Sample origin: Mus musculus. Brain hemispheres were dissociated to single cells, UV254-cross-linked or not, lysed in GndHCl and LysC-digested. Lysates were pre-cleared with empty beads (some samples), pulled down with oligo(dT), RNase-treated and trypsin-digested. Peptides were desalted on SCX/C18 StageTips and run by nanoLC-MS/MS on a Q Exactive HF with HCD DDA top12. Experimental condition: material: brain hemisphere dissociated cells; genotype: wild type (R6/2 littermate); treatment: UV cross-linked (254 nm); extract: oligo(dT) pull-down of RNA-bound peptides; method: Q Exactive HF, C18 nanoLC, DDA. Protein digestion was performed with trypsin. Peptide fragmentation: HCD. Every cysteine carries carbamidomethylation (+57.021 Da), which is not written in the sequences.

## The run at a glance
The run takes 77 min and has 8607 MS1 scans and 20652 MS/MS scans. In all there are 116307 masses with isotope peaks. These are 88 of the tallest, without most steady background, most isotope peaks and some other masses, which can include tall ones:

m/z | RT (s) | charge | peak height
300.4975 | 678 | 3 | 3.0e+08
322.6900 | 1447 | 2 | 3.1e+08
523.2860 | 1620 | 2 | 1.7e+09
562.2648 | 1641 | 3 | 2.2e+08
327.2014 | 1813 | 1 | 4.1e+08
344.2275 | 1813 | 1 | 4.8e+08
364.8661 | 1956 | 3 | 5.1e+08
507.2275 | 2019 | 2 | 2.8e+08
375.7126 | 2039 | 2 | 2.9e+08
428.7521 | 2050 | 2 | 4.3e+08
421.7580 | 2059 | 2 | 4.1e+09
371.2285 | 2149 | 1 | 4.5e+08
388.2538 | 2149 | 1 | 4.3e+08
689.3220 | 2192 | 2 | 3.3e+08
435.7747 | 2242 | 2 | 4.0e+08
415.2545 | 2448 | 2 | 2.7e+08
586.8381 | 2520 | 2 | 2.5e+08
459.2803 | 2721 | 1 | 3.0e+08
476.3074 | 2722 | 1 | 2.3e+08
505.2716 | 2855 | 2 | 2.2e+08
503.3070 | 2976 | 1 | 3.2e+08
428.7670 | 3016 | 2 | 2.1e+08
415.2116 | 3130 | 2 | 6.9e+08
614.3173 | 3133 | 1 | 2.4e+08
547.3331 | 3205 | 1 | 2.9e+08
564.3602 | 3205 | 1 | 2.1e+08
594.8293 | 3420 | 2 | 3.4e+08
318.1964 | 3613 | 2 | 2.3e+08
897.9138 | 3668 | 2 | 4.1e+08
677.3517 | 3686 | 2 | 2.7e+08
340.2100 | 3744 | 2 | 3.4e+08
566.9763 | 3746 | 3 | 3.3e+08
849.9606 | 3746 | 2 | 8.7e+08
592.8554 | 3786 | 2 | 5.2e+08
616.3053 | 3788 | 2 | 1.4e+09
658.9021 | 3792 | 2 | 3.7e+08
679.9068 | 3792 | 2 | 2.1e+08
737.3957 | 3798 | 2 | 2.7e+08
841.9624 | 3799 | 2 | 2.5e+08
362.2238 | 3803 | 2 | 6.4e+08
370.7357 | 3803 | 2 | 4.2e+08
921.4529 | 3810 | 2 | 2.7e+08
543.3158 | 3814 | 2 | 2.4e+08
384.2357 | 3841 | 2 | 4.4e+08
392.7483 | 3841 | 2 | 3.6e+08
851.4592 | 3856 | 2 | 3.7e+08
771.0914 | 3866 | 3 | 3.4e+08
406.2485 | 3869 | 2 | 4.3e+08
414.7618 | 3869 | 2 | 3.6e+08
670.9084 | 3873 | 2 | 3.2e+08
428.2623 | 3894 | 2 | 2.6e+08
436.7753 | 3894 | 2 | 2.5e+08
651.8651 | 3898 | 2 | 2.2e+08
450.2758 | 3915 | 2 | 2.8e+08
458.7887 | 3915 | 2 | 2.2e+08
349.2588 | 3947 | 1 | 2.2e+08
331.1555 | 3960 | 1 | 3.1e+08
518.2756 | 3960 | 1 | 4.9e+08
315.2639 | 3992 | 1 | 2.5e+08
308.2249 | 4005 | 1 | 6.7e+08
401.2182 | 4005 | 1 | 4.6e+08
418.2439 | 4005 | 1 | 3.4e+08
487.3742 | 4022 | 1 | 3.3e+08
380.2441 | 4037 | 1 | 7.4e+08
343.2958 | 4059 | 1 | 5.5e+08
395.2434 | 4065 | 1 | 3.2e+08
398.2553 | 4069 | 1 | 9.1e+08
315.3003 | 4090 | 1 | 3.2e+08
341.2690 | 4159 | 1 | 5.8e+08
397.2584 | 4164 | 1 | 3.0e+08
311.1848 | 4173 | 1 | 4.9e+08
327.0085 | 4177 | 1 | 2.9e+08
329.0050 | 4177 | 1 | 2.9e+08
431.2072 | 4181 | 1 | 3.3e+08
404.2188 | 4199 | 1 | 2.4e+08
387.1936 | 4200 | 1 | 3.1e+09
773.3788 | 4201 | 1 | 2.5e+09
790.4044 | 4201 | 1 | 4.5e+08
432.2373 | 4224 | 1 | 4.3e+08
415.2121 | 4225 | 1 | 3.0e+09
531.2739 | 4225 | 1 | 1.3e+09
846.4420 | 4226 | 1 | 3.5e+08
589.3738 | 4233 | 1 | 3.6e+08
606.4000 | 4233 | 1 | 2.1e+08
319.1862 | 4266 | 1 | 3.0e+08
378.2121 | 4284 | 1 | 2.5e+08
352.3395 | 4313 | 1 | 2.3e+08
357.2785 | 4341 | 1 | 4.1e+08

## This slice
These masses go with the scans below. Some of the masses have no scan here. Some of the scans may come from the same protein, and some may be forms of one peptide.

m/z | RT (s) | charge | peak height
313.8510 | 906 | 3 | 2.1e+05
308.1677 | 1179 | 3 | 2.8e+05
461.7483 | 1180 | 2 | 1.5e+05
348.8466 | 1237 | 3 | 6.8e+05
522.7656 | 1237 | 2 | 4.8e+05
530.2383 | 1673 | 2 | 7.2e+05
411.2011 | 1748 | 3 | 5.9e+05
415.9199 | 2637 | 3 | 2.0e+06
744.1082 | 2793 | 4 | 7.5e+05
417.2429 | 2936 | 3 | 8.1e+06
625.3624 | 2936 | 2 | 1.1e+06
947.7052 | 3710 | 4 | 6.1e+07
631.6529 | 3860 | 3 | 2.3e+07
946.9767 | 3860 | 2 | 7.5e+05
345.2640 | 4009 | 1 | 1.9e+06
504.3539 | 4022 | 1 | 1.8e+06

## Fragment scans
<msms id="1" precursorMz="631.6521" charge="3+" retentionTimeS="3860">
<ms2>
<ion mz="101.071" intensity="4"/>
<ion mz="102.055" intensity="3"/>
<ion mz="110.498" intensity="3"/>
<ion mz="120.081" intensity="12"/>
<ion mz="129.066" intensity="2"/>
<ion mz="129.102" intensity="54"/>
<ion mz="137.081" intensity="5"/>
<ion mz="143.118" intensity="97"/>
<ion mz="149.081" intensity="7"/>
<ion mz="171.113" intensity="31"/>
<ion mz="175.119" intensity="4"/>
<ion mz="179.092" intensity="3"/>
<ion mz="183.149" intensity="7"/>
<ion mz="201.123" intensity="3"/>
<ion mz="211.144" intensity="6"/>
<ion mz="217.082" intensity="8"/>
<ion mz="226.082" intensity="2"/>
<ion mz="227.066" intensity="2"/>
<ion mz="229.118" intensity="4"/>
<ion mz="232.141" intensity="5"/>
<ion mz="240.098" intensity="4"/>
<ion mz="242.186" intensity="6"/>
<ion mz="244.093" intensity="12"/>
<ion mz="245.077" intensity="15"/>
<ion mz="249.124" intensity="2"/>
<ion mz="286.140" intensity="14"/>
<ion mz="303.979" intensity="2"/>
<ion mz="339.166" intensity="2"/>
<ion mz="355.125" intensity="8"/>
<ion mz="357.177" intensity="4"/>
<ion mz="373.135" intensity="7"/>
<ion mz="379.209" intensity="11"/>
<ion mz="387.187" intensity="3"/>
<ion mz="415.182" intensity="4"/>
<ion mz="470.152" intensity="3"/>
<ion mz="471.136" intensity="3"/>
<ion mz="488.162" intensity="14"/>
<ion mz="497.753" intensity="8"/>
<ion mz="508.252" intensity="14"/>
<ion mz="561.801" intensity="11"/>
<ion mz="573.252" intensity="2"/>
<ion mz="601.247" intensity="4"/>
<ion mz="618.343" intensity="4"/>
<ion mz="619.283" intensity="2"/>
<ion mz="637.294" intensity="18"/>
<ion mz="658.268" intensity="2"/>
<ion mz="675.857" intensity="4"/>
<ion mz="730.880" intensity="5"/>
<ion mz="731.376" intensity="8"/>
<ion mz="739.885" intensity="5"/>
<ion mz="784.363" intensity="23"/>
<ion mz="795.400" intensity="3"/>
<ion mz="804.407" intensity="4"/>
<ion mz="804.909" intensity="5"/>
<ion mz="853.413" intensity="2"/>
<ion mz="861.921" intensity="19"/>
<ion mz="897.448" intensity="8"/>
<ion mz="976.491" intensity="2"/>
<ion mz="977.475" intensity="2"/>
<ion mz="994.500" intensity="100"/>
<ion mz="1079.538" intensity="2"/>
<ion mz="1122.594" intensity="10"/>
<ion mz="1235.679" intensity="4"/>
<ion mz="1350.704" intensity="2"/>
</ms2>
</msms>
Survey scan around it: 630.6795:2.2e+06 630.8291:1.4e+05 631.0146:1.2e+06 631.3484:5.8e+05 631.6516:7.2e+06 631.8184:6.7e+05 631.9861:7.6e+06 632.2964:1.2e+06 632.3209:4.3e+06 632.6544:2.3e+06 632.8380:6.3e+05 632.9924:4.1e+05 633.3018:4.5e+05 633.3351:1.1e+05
Top candidate: GLDEQDLKPLFEEFGR
Match confidence: very strong
From: CUGBP Elav-like family member 6 (Celf6, Q7TN33)
Peak assignments:
175.119,y(1)
232.141,y(2)
379.209,y(3)
508.252,y(4)
637.294,y(5)
784.363,y(6)
897.448,y(7)
994.500,y(8)
497.753,y(8)²⁺
1122.594,y(9)
561.801,y(9)²⁺
1235.679,y(10)
618.343,y(10)²⁺
1350.704,y(11)
675.857,y(11)²⁺
739.885,y(12)²⁺
804.407,y(13)²⁺
861.921,y(14)²⁺
171.113,b(2)
286.140,b(3)
415.182,b(4)
658.268,b(6)
619.283,y(5)-H2O
976.491,y(8)-H2O
977.475,y(8)-NH3
730.880,y(12)-H2O²⁺
731.376,y(12)-NH3²⁺
795.400,y(13)-H2O²⁺
853.413,y(14)-NH3²⁺
143.118,a(2)
387.187,a(4)
183.149,internal PL-CO
201.123,internal LD-CO
211.144,internal PL
217.082,internal DE-CO
227.066,internal DE-H2O
229.118,internal LD
242.186,internal LK
244.093,internal QD
245.077,internal DE
355.125,internal DEQ-H2O
357.177,internal QDL
373.135,internal DEQ
488.162,internal DEQD
101.071,imm(Q)
102.055,imm(E)
120.081,imm(F)
804.909,y(13)²⁺ 13C

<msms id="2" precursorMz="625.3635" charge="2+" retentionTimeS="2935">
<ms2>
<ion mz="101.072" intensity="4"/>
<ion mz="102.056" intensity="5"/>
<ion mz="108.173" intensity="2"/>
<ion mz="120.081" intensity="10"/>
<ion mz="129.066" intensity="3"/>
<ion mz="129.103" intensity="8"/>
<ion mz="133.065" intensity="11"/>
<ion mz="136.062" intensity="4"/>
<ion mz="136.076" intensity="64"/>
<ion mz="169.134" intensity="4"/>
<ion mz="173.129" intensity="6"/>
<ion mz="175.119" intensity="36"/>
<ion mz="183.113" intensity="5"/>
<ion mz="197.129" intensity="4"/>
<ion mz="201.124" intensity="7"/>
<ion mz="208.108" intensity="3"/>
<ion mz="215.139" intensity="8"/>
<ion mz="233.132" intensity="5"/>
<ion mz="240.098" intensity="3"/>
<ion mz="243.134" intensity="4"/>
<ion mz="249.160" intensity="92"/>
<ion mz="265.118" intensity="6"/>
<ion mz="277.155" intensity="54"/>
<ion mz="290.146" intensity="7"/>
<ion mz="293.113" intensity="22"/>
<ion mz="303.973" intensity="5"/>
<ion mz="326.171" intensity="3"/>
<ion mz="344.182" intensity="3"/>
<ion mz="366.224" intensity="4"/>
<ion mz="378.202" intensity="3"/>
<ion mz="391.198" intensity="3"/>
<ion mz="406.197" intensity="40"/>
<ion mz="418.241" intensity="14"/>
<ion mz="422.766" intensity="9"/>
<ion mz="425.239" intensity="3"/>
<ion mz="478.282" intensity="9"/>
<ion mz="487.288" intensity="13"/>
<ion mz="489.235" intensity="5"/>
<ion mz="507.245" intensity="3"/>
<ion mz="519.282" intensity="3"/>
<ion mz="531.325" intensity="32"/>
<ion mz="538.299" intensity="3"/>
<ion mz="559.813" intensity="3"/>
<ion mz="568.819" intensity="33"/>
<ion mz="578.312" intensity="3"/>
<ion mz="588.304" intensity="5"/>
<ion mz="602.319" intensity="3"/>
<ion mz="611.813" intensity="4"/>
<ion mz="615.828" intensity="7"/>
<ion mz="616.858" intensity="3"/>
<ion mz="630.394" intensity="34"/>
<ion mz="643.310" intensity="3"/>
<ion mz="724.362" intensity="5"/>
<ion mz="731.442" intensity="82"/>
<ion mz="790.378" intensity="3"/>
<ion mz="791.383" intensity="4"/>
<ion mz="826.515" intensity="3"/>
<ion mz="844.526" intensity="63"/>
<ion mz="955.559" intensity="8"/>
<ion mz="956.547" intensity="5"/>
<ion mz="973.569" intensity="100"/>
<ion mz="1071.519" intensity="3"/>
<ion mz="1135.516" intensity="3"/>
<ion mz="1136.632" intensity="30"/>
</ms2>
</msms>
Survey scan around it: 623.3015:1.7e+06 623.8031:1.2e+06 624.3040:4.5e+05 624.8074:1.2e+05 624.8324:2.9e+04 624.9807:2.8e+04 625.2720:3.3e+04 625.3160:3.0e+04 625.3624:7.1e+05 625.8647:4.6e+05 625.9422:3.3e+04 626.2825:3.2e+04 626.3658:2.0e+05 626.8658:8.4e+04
Top candidate: IYELTVLKDR
Match confidence: very strong
From: CUGBP Elav-like family member 6 (Celf6, Q7TN33) (or a close relative)
Peak assignments:
175.119,y(1)
290.146,y(2)
418.241,y(3)
531.325,y(4)
630.394,y(5)
731.442,y(6)
366.224,y(6)²⁺
844.526,y(7)
422.766,y(7)²⁺
973.569,y(8)
487.288,y(8)²⁺
1136.632,y(9)
568.819,y(9)²⁺
277.155,b(2)
406.197,b(3)
519.282,b(4)
826.515,y(7)-H2O
955.559,y(8)-H2O
956.547,y(8)-NH3
478.282,y(8)-H2O²⁺
559.813,y(9)-H2O²⁺
602.319,b(5)-H2O
249.160,a(2)
378.202,a(3)
173.129,internal TV-CO
183.113,internal TV-H2O
197.129,internal LT-H2O
201.124,internal TV
215.139,internal LT
243.134,internal EL
265.118,internal YE-CO
293.113,internal YE
326.171,internal ELT-H2O
344.182,internal ELT
507.245,internal YELT
102.056,imm(E)
136.076,imm(Y)

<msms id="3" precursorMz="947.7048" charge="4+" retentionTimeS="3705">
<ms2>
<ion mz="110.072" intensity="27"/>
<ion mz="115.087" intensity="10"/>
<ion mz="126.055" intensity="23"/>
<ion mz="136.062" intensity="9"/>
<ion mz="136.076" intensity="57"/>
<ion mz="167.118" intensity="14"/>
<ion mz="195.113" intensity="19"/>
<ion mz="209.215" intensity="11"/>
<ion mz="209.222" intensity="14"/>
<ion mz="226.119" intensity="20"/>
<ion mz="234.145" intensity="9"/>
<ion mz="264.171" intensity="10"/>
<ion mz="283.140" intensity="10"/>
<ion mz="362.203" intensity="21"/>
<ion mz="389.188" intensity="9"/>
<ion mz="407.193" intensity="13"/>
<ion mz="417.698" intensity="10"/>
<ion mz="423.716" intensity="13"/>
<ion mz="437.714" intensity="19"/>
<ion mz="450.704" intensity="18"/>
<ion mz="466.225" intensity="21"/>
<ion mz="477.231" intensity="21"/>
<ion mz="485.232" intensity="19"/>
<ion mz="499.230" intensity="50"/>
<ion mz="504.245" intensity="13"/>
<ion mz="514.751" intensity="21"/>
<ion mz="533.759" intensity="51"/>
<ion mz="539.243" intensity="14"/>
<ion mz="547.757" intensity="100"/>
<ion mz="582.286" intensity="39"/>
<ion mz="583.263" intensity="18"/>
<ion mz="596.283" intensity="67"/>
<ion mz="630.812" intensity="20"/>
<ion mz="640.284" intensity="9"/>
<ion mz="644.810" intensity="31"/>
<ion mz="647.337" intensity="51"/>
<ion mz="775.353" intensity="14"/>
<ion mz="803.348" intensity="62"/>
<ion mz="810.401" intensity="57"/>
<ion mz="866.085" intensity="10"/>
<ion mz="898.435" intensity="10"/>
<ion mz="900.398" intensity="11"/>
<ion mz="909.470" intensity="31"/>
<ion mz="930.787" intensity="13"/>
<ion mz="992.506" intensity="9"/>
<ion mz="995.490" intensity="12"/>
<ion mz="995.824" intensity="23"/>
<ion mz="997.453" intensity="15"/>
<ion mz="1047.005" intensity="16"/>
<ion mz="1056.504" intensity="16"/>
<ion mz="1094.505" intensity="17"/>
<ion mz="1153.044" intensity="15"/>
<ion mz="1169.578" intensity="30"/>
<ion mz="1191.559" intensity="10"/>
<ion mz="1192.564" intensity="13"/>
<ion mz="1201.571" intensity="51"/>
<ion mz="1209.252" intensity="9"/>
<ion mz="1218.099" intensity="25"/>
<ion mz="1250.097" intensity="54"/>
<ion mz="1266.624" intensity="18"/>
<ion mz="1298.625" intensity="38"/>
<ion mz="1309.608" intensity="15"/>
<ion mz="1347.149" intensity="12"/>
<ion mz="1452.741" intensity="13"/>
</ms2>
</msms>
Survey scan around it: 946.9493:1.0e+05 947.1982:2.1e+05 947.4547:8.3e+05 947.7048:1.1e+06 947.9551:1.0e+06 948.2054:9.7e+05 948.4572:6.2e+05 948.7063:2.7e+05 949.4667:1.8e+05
Top candidate: unknown

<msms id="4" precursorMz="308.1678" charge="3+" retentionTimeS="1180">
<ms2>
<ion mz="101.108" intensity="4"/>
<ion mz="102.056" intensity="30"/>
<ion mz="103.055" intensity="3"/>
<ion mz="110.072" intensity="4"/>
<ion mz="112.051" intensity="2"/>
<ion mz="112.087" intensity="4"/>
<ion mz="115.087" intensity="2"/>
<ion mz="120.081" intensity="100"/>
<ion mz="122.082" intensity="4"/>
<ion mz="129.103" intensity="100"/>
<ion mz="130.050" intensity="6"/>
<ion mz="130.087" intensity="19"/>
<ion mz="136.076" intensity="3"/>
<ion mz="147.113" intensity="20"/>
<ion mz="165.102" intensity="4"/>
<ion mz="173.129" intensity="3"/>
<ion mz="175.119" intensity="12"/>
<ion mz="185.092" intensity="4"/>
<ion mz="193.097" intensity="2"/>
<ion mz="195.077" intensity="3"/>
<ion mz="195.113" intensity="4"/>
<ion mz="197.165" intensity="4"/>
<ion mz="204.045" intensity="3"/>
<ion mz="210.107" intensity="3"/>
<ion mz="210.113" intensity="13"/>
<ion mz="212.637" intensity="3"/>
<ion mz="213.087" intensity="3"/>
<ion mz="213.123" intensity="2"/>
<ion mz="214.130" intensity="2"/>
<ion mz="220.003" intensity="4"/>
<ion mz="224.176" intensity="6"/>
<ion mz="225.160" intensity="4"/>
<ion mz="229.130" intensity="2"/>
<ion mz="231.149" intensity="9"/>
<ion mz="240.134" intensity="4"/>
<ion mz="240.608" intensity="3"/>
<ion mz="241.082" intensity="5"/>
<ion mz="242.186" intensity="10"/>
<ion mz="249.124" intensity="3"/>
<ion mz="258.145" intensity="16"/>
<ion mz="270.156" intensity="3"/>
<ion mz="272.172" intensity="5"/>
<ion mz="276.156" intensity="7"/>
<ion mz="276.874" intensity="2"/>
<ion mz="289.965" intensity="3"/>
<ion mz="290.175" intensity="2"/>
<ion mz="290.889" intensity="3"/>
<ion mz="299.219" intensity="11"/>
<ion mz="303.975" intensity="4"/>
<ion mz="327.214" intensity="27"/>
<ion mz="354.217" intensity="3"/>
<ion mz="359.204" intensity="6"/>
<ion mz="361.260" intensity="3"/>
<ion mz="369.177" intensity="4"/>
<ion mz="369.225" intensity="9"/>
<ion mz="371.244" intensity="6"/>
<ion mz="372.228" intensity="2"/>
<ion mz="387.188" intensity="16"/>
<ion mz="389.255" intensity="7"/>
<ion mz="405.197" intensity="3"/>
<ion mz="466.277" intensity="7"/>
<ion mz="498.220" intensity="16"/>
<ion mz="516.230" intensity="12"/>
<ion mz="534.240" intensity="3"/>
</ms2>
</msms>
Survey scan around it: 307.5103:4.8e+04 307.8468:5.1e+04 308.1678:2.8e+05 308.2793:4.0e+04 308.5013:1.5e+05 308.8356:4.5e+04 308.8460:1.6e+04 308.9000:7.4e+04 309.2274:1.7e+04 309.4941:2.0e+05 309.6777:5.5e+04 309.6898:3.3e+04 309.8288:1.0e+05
Top candidate: KLFEEEK
Match confidence: very strong
From: Large ribosomal subunit protein bL9m (Mrpl9, Q99N94)
Peak assignments:
147.113,y(1)
276.156,y(2)
405.197,y(3)
534.240,y(4)
242.186,b(2)
389.255,b(3)
129.103,y(1)-H2O
130.087,y(1)-NH3
258.145,y(2)-H2O
387.188,y(3)-H2O
516.230,y(4)-H2O
224.176,b(2)-H2O
225.160,b(2)-NH3
371.244,b(3)-H2O
372.228,b(3)-NH3
101.108,a(1)
361.260,a(3)
102.056,imm(E)
120.081,imm(F)

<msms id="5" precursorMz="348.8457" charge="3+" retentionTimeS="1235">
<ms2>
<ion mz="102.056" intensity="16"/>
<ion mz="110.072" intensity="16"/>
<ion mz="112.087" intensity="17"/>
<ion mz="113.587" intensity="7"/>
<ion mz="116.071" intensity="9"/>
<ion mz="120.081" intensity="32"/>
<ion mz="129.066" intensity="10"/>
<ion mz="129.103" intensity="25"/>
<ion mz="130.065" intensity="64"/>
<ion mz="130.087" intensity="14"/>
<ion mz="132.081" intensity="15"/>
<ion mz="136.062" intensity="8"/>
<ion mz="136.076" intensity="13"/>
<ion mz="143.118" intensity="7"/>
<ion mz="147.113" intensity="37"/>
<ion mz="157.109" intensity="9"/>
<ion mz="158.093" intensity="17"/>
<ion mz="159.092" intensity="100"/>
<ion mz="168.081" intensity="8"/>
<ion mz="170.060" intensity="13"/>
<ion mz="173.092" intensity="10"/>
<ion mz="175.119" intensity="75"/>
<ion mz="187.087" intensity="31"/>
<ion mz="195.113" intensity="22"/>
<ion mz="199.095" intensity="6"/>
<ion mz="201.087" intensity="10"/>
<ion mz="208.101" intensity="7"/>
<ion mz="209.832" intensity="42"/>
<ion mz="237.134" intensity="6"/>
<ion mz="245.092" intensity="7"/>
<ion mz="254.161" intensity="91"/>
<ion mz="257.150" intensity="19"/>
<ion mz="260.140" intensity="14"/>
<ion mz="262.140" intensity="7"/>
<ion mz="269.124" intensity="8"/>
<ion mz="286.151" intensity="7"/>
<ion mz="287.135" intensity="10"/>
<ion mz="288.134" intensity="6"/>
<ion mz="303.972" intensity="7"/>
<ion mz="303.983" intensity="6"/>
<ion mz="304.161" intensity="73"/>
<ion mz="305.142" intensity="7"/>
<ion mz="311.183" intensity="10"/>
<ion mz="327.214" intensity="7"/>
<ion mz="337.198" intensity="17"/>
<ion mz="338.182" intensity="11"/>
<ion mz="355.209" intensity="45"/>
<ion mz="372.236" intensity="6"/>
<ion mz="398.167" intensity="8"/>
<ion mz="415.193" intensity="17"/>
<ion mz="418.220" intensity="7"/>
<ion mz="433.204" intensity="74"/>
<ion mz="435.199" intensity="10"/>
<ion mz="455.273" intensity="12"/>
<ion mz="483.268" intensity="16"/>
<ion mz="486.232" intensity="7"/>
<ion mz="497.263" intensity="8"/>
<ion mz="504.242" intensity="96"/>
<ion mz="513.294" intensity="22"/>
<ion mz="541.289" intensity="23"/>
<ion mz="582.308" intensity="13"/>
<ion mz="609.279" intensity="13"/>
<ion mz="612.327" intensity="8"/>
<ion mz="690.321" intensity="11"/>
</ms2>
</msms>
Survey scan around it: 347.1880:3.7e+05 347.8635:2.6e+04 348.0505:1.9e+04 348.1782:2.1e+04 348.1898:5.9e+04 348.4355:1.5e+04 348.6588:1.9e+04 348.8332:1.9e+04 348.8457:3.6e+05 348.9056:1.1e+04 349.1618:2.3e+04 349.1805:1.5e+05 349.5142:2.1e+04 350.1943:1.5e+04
Top candidate: RPTWAEER
Match confidence: very strong
From: Protein LSM14 homolog A (Lsm14a, Q8K2F8)
Peak assignments:
175.119,y(1)
304.161,y(2)
433.204,y(3)
504.242,y(4)
690.321,y(5)
254.161,b(2)
355.209,b(3)
541.289,b(4)
612.327,b(5)
157.109,y(1)-H2O
158.093,y(1)-NH3
286.151,y(2)-H2O
287.135,y(2)-NH3
415.193,y(3)-H2O
208.101,y(3)-H2O²⁺
486.232,y(4)-H2O
237.134,b(2)-NH3
337.198,b(3)-H2O
338.182,b(3)-NH3
262.140,b(4)-H2O²⁺
327.214,a(3)
513.294,a(4)
173.092,internal AE-CO
201.087,internal AE
260.140,internal TW-CO
288.134,internal TW
102.056,imm(E)
112.087,imm(R-NH3)
159.092,imm(W)

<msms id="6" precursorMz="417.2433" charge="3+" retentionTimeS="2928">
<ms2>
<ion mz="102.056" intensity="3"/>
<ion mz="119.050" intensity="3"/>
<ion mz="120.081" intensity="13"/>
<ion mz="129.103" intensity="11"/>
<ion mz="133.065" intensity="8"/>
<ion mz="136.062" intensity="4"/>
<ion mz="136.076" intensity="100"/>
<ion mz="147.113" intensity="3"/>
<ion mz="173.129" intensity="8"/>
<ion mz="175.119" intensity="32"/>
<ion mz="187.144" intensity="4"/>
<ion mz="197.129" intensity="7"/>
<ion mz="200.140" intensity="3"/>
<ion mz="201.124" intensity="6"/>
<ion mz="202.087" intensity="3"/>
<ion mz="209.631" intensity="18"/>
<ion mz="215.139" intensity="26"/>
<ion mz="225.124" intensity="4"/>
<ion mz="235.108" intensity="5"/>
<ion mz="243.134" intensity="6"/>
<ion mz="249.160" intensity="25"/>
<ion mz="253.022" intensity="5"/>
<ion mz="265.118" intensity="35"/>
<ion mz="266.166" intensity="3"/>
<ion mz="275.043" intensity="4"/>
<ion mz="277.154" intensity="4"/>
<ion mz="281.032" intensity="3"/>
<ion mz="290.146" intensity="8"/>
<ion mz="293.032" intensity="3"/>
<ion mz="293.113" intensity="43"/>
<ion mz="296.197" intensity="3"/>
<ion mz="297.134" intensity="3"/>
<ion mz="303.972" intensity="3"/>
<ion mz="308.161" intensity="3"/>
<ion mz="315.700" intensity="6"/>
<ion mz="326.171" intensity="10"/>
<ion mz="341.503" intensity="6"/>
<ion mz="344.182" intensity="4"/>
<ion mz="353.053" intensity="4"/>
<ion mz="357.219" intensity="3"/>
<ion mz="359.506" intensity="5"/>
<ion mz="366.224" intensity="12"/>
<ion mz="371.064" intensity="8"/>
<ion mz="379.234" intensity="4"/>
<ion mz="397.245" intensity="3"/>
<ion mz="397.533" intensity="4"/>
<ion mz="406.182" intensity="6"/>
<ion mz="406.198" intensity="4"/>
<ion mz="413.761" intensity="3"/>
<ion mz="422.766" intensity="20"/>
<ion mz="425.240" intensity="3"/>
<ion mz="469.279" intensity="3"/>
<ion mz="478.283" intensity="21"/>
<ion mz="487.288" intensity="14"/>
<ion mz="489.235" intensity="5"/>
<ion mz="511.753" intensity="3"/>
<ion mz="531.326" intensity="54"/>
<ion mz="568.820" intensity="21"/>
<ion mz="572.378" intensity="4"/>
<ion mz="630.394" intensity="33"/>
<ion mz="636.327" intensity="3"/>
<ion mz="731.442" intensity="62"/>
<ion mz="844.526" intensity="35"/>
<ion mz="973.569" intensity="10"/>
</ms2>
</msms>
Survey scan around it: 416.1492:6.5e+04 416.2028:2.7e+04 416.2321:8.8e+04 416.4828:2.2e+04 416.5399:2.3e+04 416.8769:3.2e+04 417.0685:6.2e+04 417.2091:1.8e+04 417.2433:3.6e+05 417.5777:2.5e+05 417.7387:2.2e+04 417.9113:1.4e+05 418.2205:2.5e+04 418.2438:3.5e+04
Same neutral mass as scan 2, at another charge and at about the same time. Shared peaks include scan 2's y(5), y(6), y(6)²⁺, y(7), y(7)²⁺, y(8), y(8)²⁺ and y(9)²⁺.
Top candidate: IYELTVLKDR
Match confidence: very strong
From: CUGBP Elav-like family member 6 (Celf6, Q7TN33) (or a close relative)
Peak assignments:
175.119,y(1)
290.146,y(2)
531.326,y(4)
266.166,y(4)²⁺
630.394,y(5)
315.700,y(5)²⁺
731.442,y(6)
366.224,y(6)²⁺
844.526,y(7)
422.766,y(7)²⁺
973.569,y(8)
487.288,y(8)²⁺
568.820,y(9)²⁺
277.154,b(2)
406.198,b(3)
357.219,y(6)-H2O²⁺
413.761,y(7)-H2O²⁺
478.283,y(8)-H2O²⁺
249.160,a(2)
173.129,internal TV-CO
187.144,internal LT-CO
197.129,internal LT-H2O
201.124,internal TV
215.139,internal LT
225.124,internal EL-H2O
243.134,internal EL
265.118,internal YE-CO
293.113,internal YE
326.171,internal ELT-H2O
344.182,internal ELT
102.056,imm(E)
136.076,imm(Y)

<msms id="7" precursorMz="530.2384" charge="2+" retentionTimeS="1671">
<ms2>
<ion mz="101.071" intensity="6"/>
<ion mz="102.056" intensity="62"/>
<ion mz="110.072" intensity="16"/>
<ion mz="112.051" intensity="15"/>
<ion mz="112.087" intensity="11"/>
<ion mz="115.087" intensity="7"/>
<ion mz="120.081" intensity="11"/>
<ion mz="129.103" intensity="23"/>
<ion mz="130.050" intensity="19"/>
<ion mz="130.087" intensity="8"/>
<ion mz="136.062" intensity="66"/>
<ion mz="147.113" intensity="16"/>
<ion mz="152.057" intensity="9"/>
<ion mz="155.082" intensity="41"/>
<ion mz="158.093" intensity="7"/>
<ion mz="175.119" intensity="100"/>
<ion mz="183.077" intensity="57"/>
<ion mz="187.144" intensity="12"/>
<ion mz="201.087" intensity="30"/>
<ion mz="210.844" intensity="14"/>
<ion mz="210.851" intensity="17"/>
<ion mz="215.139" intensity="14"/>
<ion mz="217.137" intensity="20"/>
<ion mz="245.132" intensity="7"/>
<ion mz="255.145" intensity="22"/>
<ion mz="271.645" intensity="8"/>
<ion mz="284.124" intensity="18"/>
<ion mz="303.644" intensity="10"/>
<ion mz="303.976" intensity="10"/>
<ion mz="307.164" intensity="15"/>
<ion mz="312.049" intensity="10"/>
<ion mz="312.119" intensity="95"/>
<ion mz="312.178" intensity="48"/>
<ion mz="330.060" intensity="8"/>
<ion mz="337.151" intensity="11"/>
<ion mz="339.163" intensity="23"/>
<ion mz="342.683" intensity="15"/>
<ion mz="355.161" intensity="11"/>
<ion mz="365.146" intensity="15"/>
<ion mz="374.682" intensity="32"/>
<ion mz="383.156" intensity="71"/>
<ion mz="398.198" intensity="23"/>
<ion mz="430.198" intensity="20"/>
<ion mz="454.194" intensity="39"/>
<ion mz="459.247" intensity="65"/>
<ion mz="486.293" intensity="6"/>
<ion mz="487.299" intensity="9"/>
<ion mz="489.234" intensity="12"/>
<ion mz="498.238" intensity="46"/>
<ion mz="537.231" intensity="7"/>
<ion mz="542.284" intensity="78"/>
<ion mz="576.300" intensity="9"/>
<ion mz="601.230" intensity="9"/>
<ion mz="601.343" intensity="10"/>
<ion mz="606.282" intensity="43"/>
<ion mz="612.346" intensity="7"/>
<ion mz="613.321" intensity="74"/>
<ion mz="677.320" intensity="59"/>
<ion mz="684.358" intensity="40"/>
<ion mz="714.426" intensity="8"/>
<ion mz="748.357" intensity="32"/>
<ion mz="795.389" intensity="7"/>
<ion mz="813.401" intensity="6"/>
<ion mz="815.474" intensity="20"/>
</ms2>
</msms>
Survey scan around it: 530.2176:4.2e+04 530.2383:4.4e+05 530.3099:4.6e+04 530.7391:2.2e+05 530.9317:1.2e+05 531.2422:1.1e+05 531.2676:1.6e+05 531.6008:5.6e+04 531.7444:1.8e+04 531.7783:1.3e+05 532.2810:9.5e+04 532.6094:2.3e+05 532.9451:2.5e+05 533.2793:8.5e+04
Top candidate: EAE(-h2o)AAM(ox)FHR
Match confidence: strong
From: a variant or close relative of Pyruvate kinase PKM (Pkm, P52480)
Peak assignments:
175.119,y(1)
312.178,y(2)
459.247,y(3)
606.282,y(4)
303.644,y(4)²⁺
677.320,y(5)
339.163,y(5)²⁺
748.357,y(6)
374.682,y(6)²⁺
430.198,y(7)²⁺
201.087,b(2)
312.119,b(3)
383.156,b(4)
454.194,b(5)
601.230,b(6)
158.093,y(1)-NH3
542.284,y(4)-CH4SO
271.645,y(4)-CH4SO²⁺
613.321,y(5)-CH4SO
307.164,y(5)-CH4SO²⁺
684.358,y(6)-CH4SO
342.683,y(6)-CH4SO²⁺
795.389,y(7)-CH4SO
398.198,y(7)-CH4SO²⁺
183.077,b(2)-H2O
365.146,b(4)-H2O
537.231,b(6)-CH4SO
102.056,a(1)
284.124,a(3)
355.161,a(4)
498.238,precursor-CH4SO²⁺
110.072,imm(H)
112.087,imm(R-NH3)
120.081,imm(F)

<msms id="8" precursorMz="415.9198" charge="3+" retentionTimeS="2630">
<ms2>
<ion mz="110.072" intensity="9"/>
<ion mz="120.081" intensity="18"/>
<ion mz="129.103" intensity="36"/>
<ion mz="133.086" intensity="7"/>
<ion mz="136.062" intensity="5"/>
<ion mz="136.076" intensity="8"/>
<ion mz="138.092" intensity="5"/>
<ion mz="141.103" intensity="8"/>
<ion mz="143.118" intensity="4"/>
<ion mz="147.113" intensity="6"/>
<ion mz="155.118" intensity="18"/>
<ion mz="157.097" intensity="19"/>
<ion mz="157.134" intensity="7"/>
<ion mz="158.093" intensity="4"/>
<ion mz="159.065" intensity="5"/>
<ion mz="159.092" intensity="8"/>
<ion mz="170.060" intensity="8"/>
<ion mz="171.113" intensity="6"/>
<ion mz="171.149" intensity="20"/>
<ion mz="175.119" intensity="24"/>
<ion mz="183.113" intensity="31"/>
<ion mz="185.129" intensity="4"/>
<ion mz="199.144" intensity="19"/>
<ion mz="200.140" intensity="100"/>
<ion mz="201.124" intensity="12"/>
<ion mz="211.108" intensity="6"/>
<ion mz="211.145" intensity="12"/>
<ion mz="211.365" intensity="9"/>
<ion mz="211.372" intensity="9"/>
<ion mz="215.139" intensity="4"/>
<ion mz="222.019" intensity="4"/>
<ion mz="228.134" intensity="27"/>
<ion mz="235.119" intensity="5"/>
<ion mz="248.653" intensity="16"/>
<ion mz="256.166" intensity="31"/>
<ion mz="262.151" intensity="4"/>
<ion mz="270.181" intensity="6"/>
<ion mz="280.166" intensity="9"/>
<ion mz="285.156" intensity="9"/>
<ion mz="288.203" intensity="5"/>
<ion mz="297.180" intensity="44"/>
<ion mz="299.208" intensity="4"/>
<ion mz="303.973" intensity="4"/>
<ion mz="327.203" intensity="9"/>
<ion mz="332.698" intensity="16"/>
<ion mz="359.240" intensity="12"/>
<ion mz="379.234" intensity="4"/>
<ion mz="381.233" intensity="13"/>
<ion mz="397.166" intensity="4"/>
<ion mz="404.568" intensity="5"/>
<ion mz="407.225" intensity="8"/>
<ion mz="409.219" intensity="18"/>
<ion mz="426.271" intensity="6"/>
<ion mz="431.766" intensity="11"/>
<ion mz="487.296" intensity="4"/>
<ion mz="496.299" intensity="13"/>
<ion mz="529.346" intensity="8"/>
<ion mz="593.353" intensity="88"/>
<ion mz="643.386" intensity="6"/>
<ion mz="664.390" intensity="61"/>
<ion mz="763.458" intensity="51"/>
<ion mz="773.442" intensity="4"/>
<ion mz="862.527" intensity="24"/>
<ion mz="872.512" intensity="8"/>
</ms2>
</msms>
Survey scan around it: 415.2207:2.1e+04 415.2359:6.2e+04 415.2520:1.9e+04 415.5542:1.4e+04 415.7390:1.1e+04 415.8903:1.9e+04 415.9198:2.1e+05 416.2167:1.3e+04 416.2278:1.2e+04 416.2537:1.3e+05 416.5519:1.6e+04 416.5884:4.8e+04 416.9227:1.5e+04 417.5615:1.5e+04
Top candidate: NLGVVVAPHALR
Match confidence: very strong
From: Large ribosomal subunit protein bL9m (Mrpl9, Q99N94)
Peak assignments:
175.119,y(1)
288.203,y(2)
359.240,y(3)
496.299,y(4)
248.653,y(4)²⁺
593.353,y(5)
297.180,y(5)²⁺
664.390,y(6)
332.698,y(6)²⁺
763.458,y(7)
862.527,y(8)
431.766,y(8)²⁺
228.134,b(2)
285.156,b(3)
158.093,y(1)-NH3
211.108,b(2)-NH3
200.140,a(2)
129.103,internal GV-CO
143.118,internal LG-CO
157.097,internal GV
157.134,internal AL-CO
171.113,internal LG
171.149,internal VV-CO
185.129,internal AL
199.144,internal VV
235.119,internal PH
256.166,internal GVV
270.181,internal LGV
110.072,imm(H)

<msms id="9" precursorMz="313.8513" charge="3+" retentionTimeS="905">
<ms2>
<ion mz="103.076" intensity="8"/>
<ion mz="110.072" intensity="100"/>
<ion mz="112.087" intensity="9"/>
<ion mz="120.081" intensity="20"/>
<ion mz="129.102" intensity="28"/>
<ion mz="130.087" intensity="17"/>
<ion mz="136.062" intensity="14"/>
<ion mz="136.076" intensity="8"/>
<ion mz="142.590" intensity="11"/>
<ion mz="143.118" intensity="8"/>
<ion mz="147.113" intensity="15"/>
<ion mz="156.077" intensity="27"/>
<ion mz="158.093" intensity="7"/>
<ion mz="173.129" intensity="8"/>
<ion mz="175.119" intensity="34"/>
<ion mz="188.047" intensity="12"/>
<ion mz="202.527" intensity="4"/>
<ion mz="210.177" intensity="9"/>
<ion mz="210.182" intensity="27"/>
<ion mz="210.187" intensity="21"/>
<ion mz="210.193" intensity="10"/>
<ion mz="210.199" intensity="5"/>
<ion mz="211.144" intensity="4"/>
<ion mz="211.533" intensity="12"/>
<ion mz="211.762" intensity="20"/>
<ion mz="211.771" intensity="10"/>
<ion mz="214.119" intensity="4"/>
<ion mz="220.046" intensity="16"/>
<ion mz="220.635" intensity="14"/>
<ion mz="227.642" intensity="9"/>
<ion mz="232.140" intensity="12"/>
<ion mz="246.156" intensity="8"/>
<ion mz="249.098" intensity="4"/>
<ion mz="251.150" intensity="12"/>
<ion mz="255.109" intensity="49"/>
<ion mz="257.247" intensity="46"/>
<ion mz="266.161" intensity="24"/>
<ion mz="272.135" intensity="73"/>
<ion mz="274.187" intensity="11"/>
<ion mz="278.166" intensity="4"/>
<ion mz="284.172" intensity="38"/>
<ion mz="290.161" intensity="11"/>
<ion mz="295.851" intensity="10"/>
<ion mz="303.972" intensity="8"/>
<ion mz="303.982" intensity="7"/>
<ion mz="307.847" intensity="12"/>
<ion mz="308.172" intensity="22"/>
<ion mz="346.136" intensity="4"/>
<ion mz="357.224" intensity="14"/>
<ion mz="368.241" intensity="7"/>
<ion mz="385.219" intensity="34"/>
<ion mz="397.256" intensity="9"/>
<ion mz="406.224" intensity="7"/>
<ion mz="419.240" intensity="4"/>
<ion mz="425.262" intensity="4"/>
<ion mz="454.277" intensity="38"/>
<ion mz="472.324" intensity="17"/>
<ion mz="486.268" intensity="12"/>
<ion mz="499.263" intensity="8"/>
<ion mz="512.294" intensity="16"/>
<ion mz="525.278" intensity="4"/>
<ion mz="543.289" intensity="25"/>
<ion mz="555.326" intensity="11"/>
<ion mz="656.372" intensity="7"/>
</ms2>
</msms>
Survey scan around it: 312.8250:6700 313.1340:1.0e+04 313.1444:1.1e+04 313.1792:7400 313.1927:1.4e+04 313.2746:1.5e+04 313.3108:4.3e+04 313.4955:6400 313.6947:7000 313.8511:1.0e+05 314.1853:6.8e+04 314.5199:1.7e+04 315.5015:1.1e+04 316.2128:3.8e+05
Top candidate: DRLTGLHK
Match confidence: very strong
From: CUGBP Elav-like family member 6 (Celf6, Q7TN33)
Peak assignments:
147.113,y(1)
284.172,y(2)
142.590,y(2)²⁺
397.256,y(3)
454.277,y(4)
227.642,y(4)²⁺
555.326,y(5)
278.166,y(5)²⁺
272.135,b(2)
385.219,b(3)
486.268,b(4)
543.289,b(5)
656.372,b(6)
129.102,y(1)-H2O
130.087,y(1)-NH3
266.161,y(2)-H2O
255.109,b(2)-NH3
525.278,b(5)-H2O
357.224,a(3)
307.847,precursor-H2O³⁺
308.172,precursor-NH3³⁺
251.150,internal LH
110.072,imm(H)
112.087,imm(R-NH3)

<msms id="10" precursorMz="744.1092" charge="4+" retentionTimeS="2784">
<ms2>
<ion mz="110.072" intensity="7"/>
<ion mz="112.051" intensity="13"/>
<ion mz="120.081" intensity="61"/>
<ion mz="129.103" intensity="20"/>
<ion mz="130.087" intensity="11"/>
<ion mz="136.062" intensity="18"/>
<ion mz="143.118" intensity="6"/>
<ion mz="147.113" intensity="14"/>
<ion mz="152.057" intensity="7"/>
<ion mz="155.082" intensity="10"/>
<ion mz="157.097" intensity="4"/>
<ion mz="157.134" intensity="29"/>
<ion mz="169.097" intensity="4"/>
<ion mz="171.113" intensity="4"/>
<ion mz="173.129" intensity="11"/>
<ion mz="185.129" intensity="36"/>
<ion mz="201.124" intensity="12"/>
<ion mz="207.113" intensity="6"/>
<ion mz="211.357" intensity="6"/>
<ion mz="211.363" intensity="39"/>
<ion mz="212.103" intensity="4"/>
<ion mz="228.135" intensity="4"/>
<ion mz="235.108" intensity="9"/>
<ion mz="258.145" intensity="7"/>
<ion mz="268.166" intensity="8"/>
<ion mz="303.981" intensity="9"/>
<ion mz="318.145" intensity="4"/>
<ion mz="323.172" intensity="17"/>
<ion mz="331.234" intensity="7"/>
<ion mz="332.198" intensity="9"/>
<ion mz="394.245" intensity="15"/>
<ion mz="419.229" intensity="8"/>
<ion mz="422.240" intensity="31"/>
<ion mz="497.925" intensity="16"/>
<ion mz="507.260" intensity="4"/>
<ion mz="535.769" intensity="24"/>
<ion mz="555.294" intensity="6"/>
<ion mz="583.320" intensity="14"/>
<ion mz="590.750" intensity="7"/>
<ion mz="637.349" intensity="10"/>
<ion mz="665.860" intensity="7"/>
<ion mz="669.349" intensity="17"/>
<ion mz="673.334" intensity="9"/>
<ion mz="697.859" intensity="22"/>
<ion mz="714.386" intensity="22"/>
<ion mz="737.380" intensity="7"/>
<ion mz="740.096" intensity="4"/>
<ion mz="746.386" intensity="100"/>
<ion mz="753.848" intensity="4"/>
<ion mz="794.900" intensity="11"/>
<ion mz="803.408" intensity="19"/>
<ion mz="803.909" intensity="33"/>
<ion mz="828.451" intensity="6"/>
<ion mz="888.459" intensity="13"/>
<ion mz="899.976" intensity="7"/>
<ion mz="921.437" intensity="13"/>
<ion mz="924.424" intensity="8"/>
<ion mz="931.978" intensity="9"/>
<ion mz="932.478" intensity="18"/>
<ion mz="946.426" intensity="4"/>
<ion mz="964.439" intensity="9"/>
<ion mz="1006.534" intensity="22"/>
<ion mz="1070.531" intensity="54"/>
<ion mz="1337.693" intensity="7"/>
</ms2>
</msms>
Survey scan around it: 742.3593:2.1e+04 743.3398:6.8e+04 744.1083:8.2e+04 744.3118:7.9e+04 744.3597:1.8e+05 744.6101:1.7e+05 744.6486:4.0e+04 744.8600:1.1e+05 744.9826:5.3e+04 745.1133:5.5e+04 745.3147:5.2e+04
Top candidate: LAFSTADSGGGM(ox)SGLNPGPAVPM(ox)KDHDAIK
Match confidence: strong
From: CUGBP Elav-like family member 6 (Celf6, Q7TN33)
Peak assignments:
147.113,y(1)
331.234,y(3)
583.320,y(5)
1070.531,y(9)
535.769,y(9)²⁺
1337.693,y(12)
669.349,y(12)²⁺
697.859,y(13)²⁺
746.386,y(14)²⁺
497.925,y(14)³⁺
803.408,y(15)²⁺
888.459,y(17)²⁺
931.978,y(18)²⁺
185.129,b(2)
332.198,b(3)
419.229,b(4)
964.439,b(11)
129.103,y(1)-H2O
130.087,y(1)-NH3
1006.534,y(9)-CH4SO
637.349,y(12)-CH4SO²⁺
665.860,y(13)-CH4SO²⁺
714.386,y(14)-CH4SO²⁺
737.380,y(14)-H2O²⁺
794.900,y(15)-NH3²⁺
899.976,y(18)-CH4SO²⁺
946.426,b(11)-H2O
157.134,a(2)
143.118,internal GL-CO
155.082,internal PG
169.097,internal PA
171.113,internal GL
207.113,internal FS-CO
212.103,internal NP
228.135,internal LN
235.108,internal FS
258.145,internal SGL
268.166,internal PAV
323.172,internal PGPA
422.240,internal PGPAV
110.072,imm(H)
120.081,imm(F)
803.909,y(15)²⁺ 13C
932.478,y(18)²⁺ 13C

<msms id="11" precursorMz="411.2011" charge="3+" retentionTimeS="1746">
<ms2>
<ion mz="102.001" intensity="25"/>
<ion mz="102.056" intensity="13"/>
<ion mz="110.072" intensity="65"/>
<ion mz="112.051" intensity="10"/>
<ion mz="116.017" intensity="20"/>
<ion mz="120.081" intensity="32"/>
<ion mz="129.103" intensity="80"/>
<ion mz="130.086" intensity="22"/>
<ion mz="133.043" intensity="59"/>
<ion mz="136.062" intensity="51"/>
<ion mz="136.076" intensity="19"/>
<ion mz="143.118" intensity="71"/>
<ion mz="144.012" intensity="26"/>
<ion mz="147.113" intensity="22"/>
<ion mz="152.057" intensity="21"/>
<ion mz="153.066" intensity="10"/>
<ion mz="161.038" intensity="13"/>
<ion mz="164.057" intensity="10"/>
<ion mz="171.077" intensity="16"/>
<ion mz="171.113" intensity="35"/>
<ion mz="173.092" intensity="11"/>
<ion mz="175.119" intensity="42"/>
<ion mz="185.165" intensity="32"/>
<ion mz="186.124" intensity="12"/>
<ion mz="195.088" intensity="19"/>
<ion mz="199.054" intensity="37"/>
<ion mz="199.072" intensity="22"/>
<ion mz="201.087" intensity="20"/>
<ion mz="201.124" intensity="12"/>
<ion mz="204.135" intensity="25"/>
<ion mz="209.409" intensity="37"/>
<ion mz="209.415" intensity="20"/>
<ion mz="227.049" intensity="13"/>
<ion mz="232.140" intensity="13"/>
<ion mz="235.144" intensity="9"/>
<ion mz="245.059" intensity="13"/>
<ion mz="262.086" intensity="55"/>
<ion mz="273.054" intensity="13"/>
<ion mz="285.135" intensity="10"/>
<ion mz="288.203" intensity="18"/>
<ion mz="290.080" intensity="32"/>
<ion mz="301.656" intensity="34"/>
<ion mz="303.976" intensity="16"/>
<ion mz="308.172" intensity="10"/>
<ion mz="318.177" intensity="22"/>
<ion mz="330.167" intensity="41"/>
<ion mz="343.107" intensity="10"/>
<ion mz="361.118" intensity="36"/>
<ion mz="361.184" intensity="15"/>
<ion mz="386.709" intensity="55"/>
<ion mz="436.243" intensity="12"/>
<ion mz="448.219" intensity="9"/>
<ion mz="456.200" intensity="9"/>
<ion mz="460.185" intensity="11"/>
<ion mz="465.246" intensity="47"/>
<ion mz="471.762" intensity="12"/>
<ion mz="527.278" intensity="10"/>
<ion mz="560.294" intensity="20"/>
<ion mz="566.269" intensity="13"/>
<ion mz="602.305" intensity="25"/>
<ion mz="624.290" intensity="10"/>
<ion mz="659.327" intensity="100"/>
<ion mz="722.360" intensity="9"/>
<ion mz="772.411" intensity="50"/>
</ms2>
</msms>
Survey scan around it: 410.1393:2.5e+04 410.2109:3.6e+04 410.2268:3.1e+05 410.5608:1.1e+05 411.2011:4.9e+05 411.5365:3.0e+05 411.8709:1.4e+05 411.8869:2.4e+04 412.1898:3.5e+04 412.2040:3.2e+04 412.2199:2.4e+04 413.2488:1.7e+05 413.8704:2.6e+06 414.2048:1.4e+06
Top candidate: CEAVIGHFNGK
Match confidence: very strong
From: RNA-binding motif, single-stranded-interacting protein 1 (Rbms1, Q91W59)
Peak assignments:
147.113,y(1)
204.135,y(2)
318.177,y(3)
465.246,y(4)
602.305,y(5)
301.656,y(5)²⁺
659.327,y(6)
330.167,y(6)²⁺
772.411,y(7)
386.709,y(7)²⁺
436.243,y(8)²⁺
471.762,y(9)²⁺
290.080,b(2)
361.118,b(3)
460.185,b(4)
129.103,y(1)-H2O
130.086,y(1)-NH3
186.124,y(2)-H2O
448.219,y(4)-NH3
527.278,y(10)-H2O²⁺
343.107,b(3)-H2O
133.043,a(1)
262.086,a(2)
143.118,internal AV-CO
171.113,internal AV
173.092,internal EA-CO
195.088,internal GH
201.087,internal EA
285.135,internal HF
308.172,internal IGH
456.200,internal GHFN
102.056,imm(E)
110.072,imm(H)
120.081,imm(F)

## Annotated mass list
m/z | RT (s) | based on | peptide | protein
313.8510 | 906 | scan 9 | DRLTGLHK | Celf6
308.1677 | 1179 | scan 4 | KLFEEEK | Mrpl9
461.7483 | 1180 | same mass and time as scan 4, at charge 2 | KLFEEEK | Mrpl9
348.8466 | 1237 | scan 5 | RPTWAEER | Lsm14a
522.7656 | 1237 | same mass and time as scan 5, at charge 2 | RPTWAEER | Lsm14a
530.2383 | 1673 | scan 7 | EAE(-h2o)AAM(ox)FHR | a variant or close relative of Pkm
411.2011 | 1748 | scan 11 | CEAVIGHFNGK | Rbms1
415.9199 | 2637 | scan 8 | NLGVVVAPHALR | Mrpl9
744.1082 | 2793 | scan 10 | LAFSTADSGGGM(ox)SGLNPGPAVPM(ox)KDHDAIK | Celf6
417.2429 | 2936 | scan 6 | IYELTVLKDR | Celf6 (or a close relative)
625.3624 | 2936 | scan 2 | IYELTVLKDR | Celf6 (or a close relative)
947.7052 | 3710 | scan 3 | unlabelled | -
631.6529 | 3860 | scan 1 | GLDEQDLKPLFEEFGR | Celf6
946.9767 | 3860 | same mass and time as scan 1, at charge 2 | GLDEQDLKPLFEEFGR | Celf6
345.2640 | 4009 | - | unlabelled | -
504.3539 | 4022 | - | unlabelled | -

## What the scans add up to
- Scans 1, 2, 6, 9 and 10: 4 peptides of CUGBP Elav-like family member 6 (Celf6, Q7TN33). These scans cover residues 18-47 and 56-87 of its 460 residues. 1 of the peptides could also come from a close relative.
- Scans 4 and 8: 2 peptides of Large ribosomal subunit protein bL9m (Mrpl9, Q99N94). These scans cover residues 135-141 and 193-204 of its 265 residues.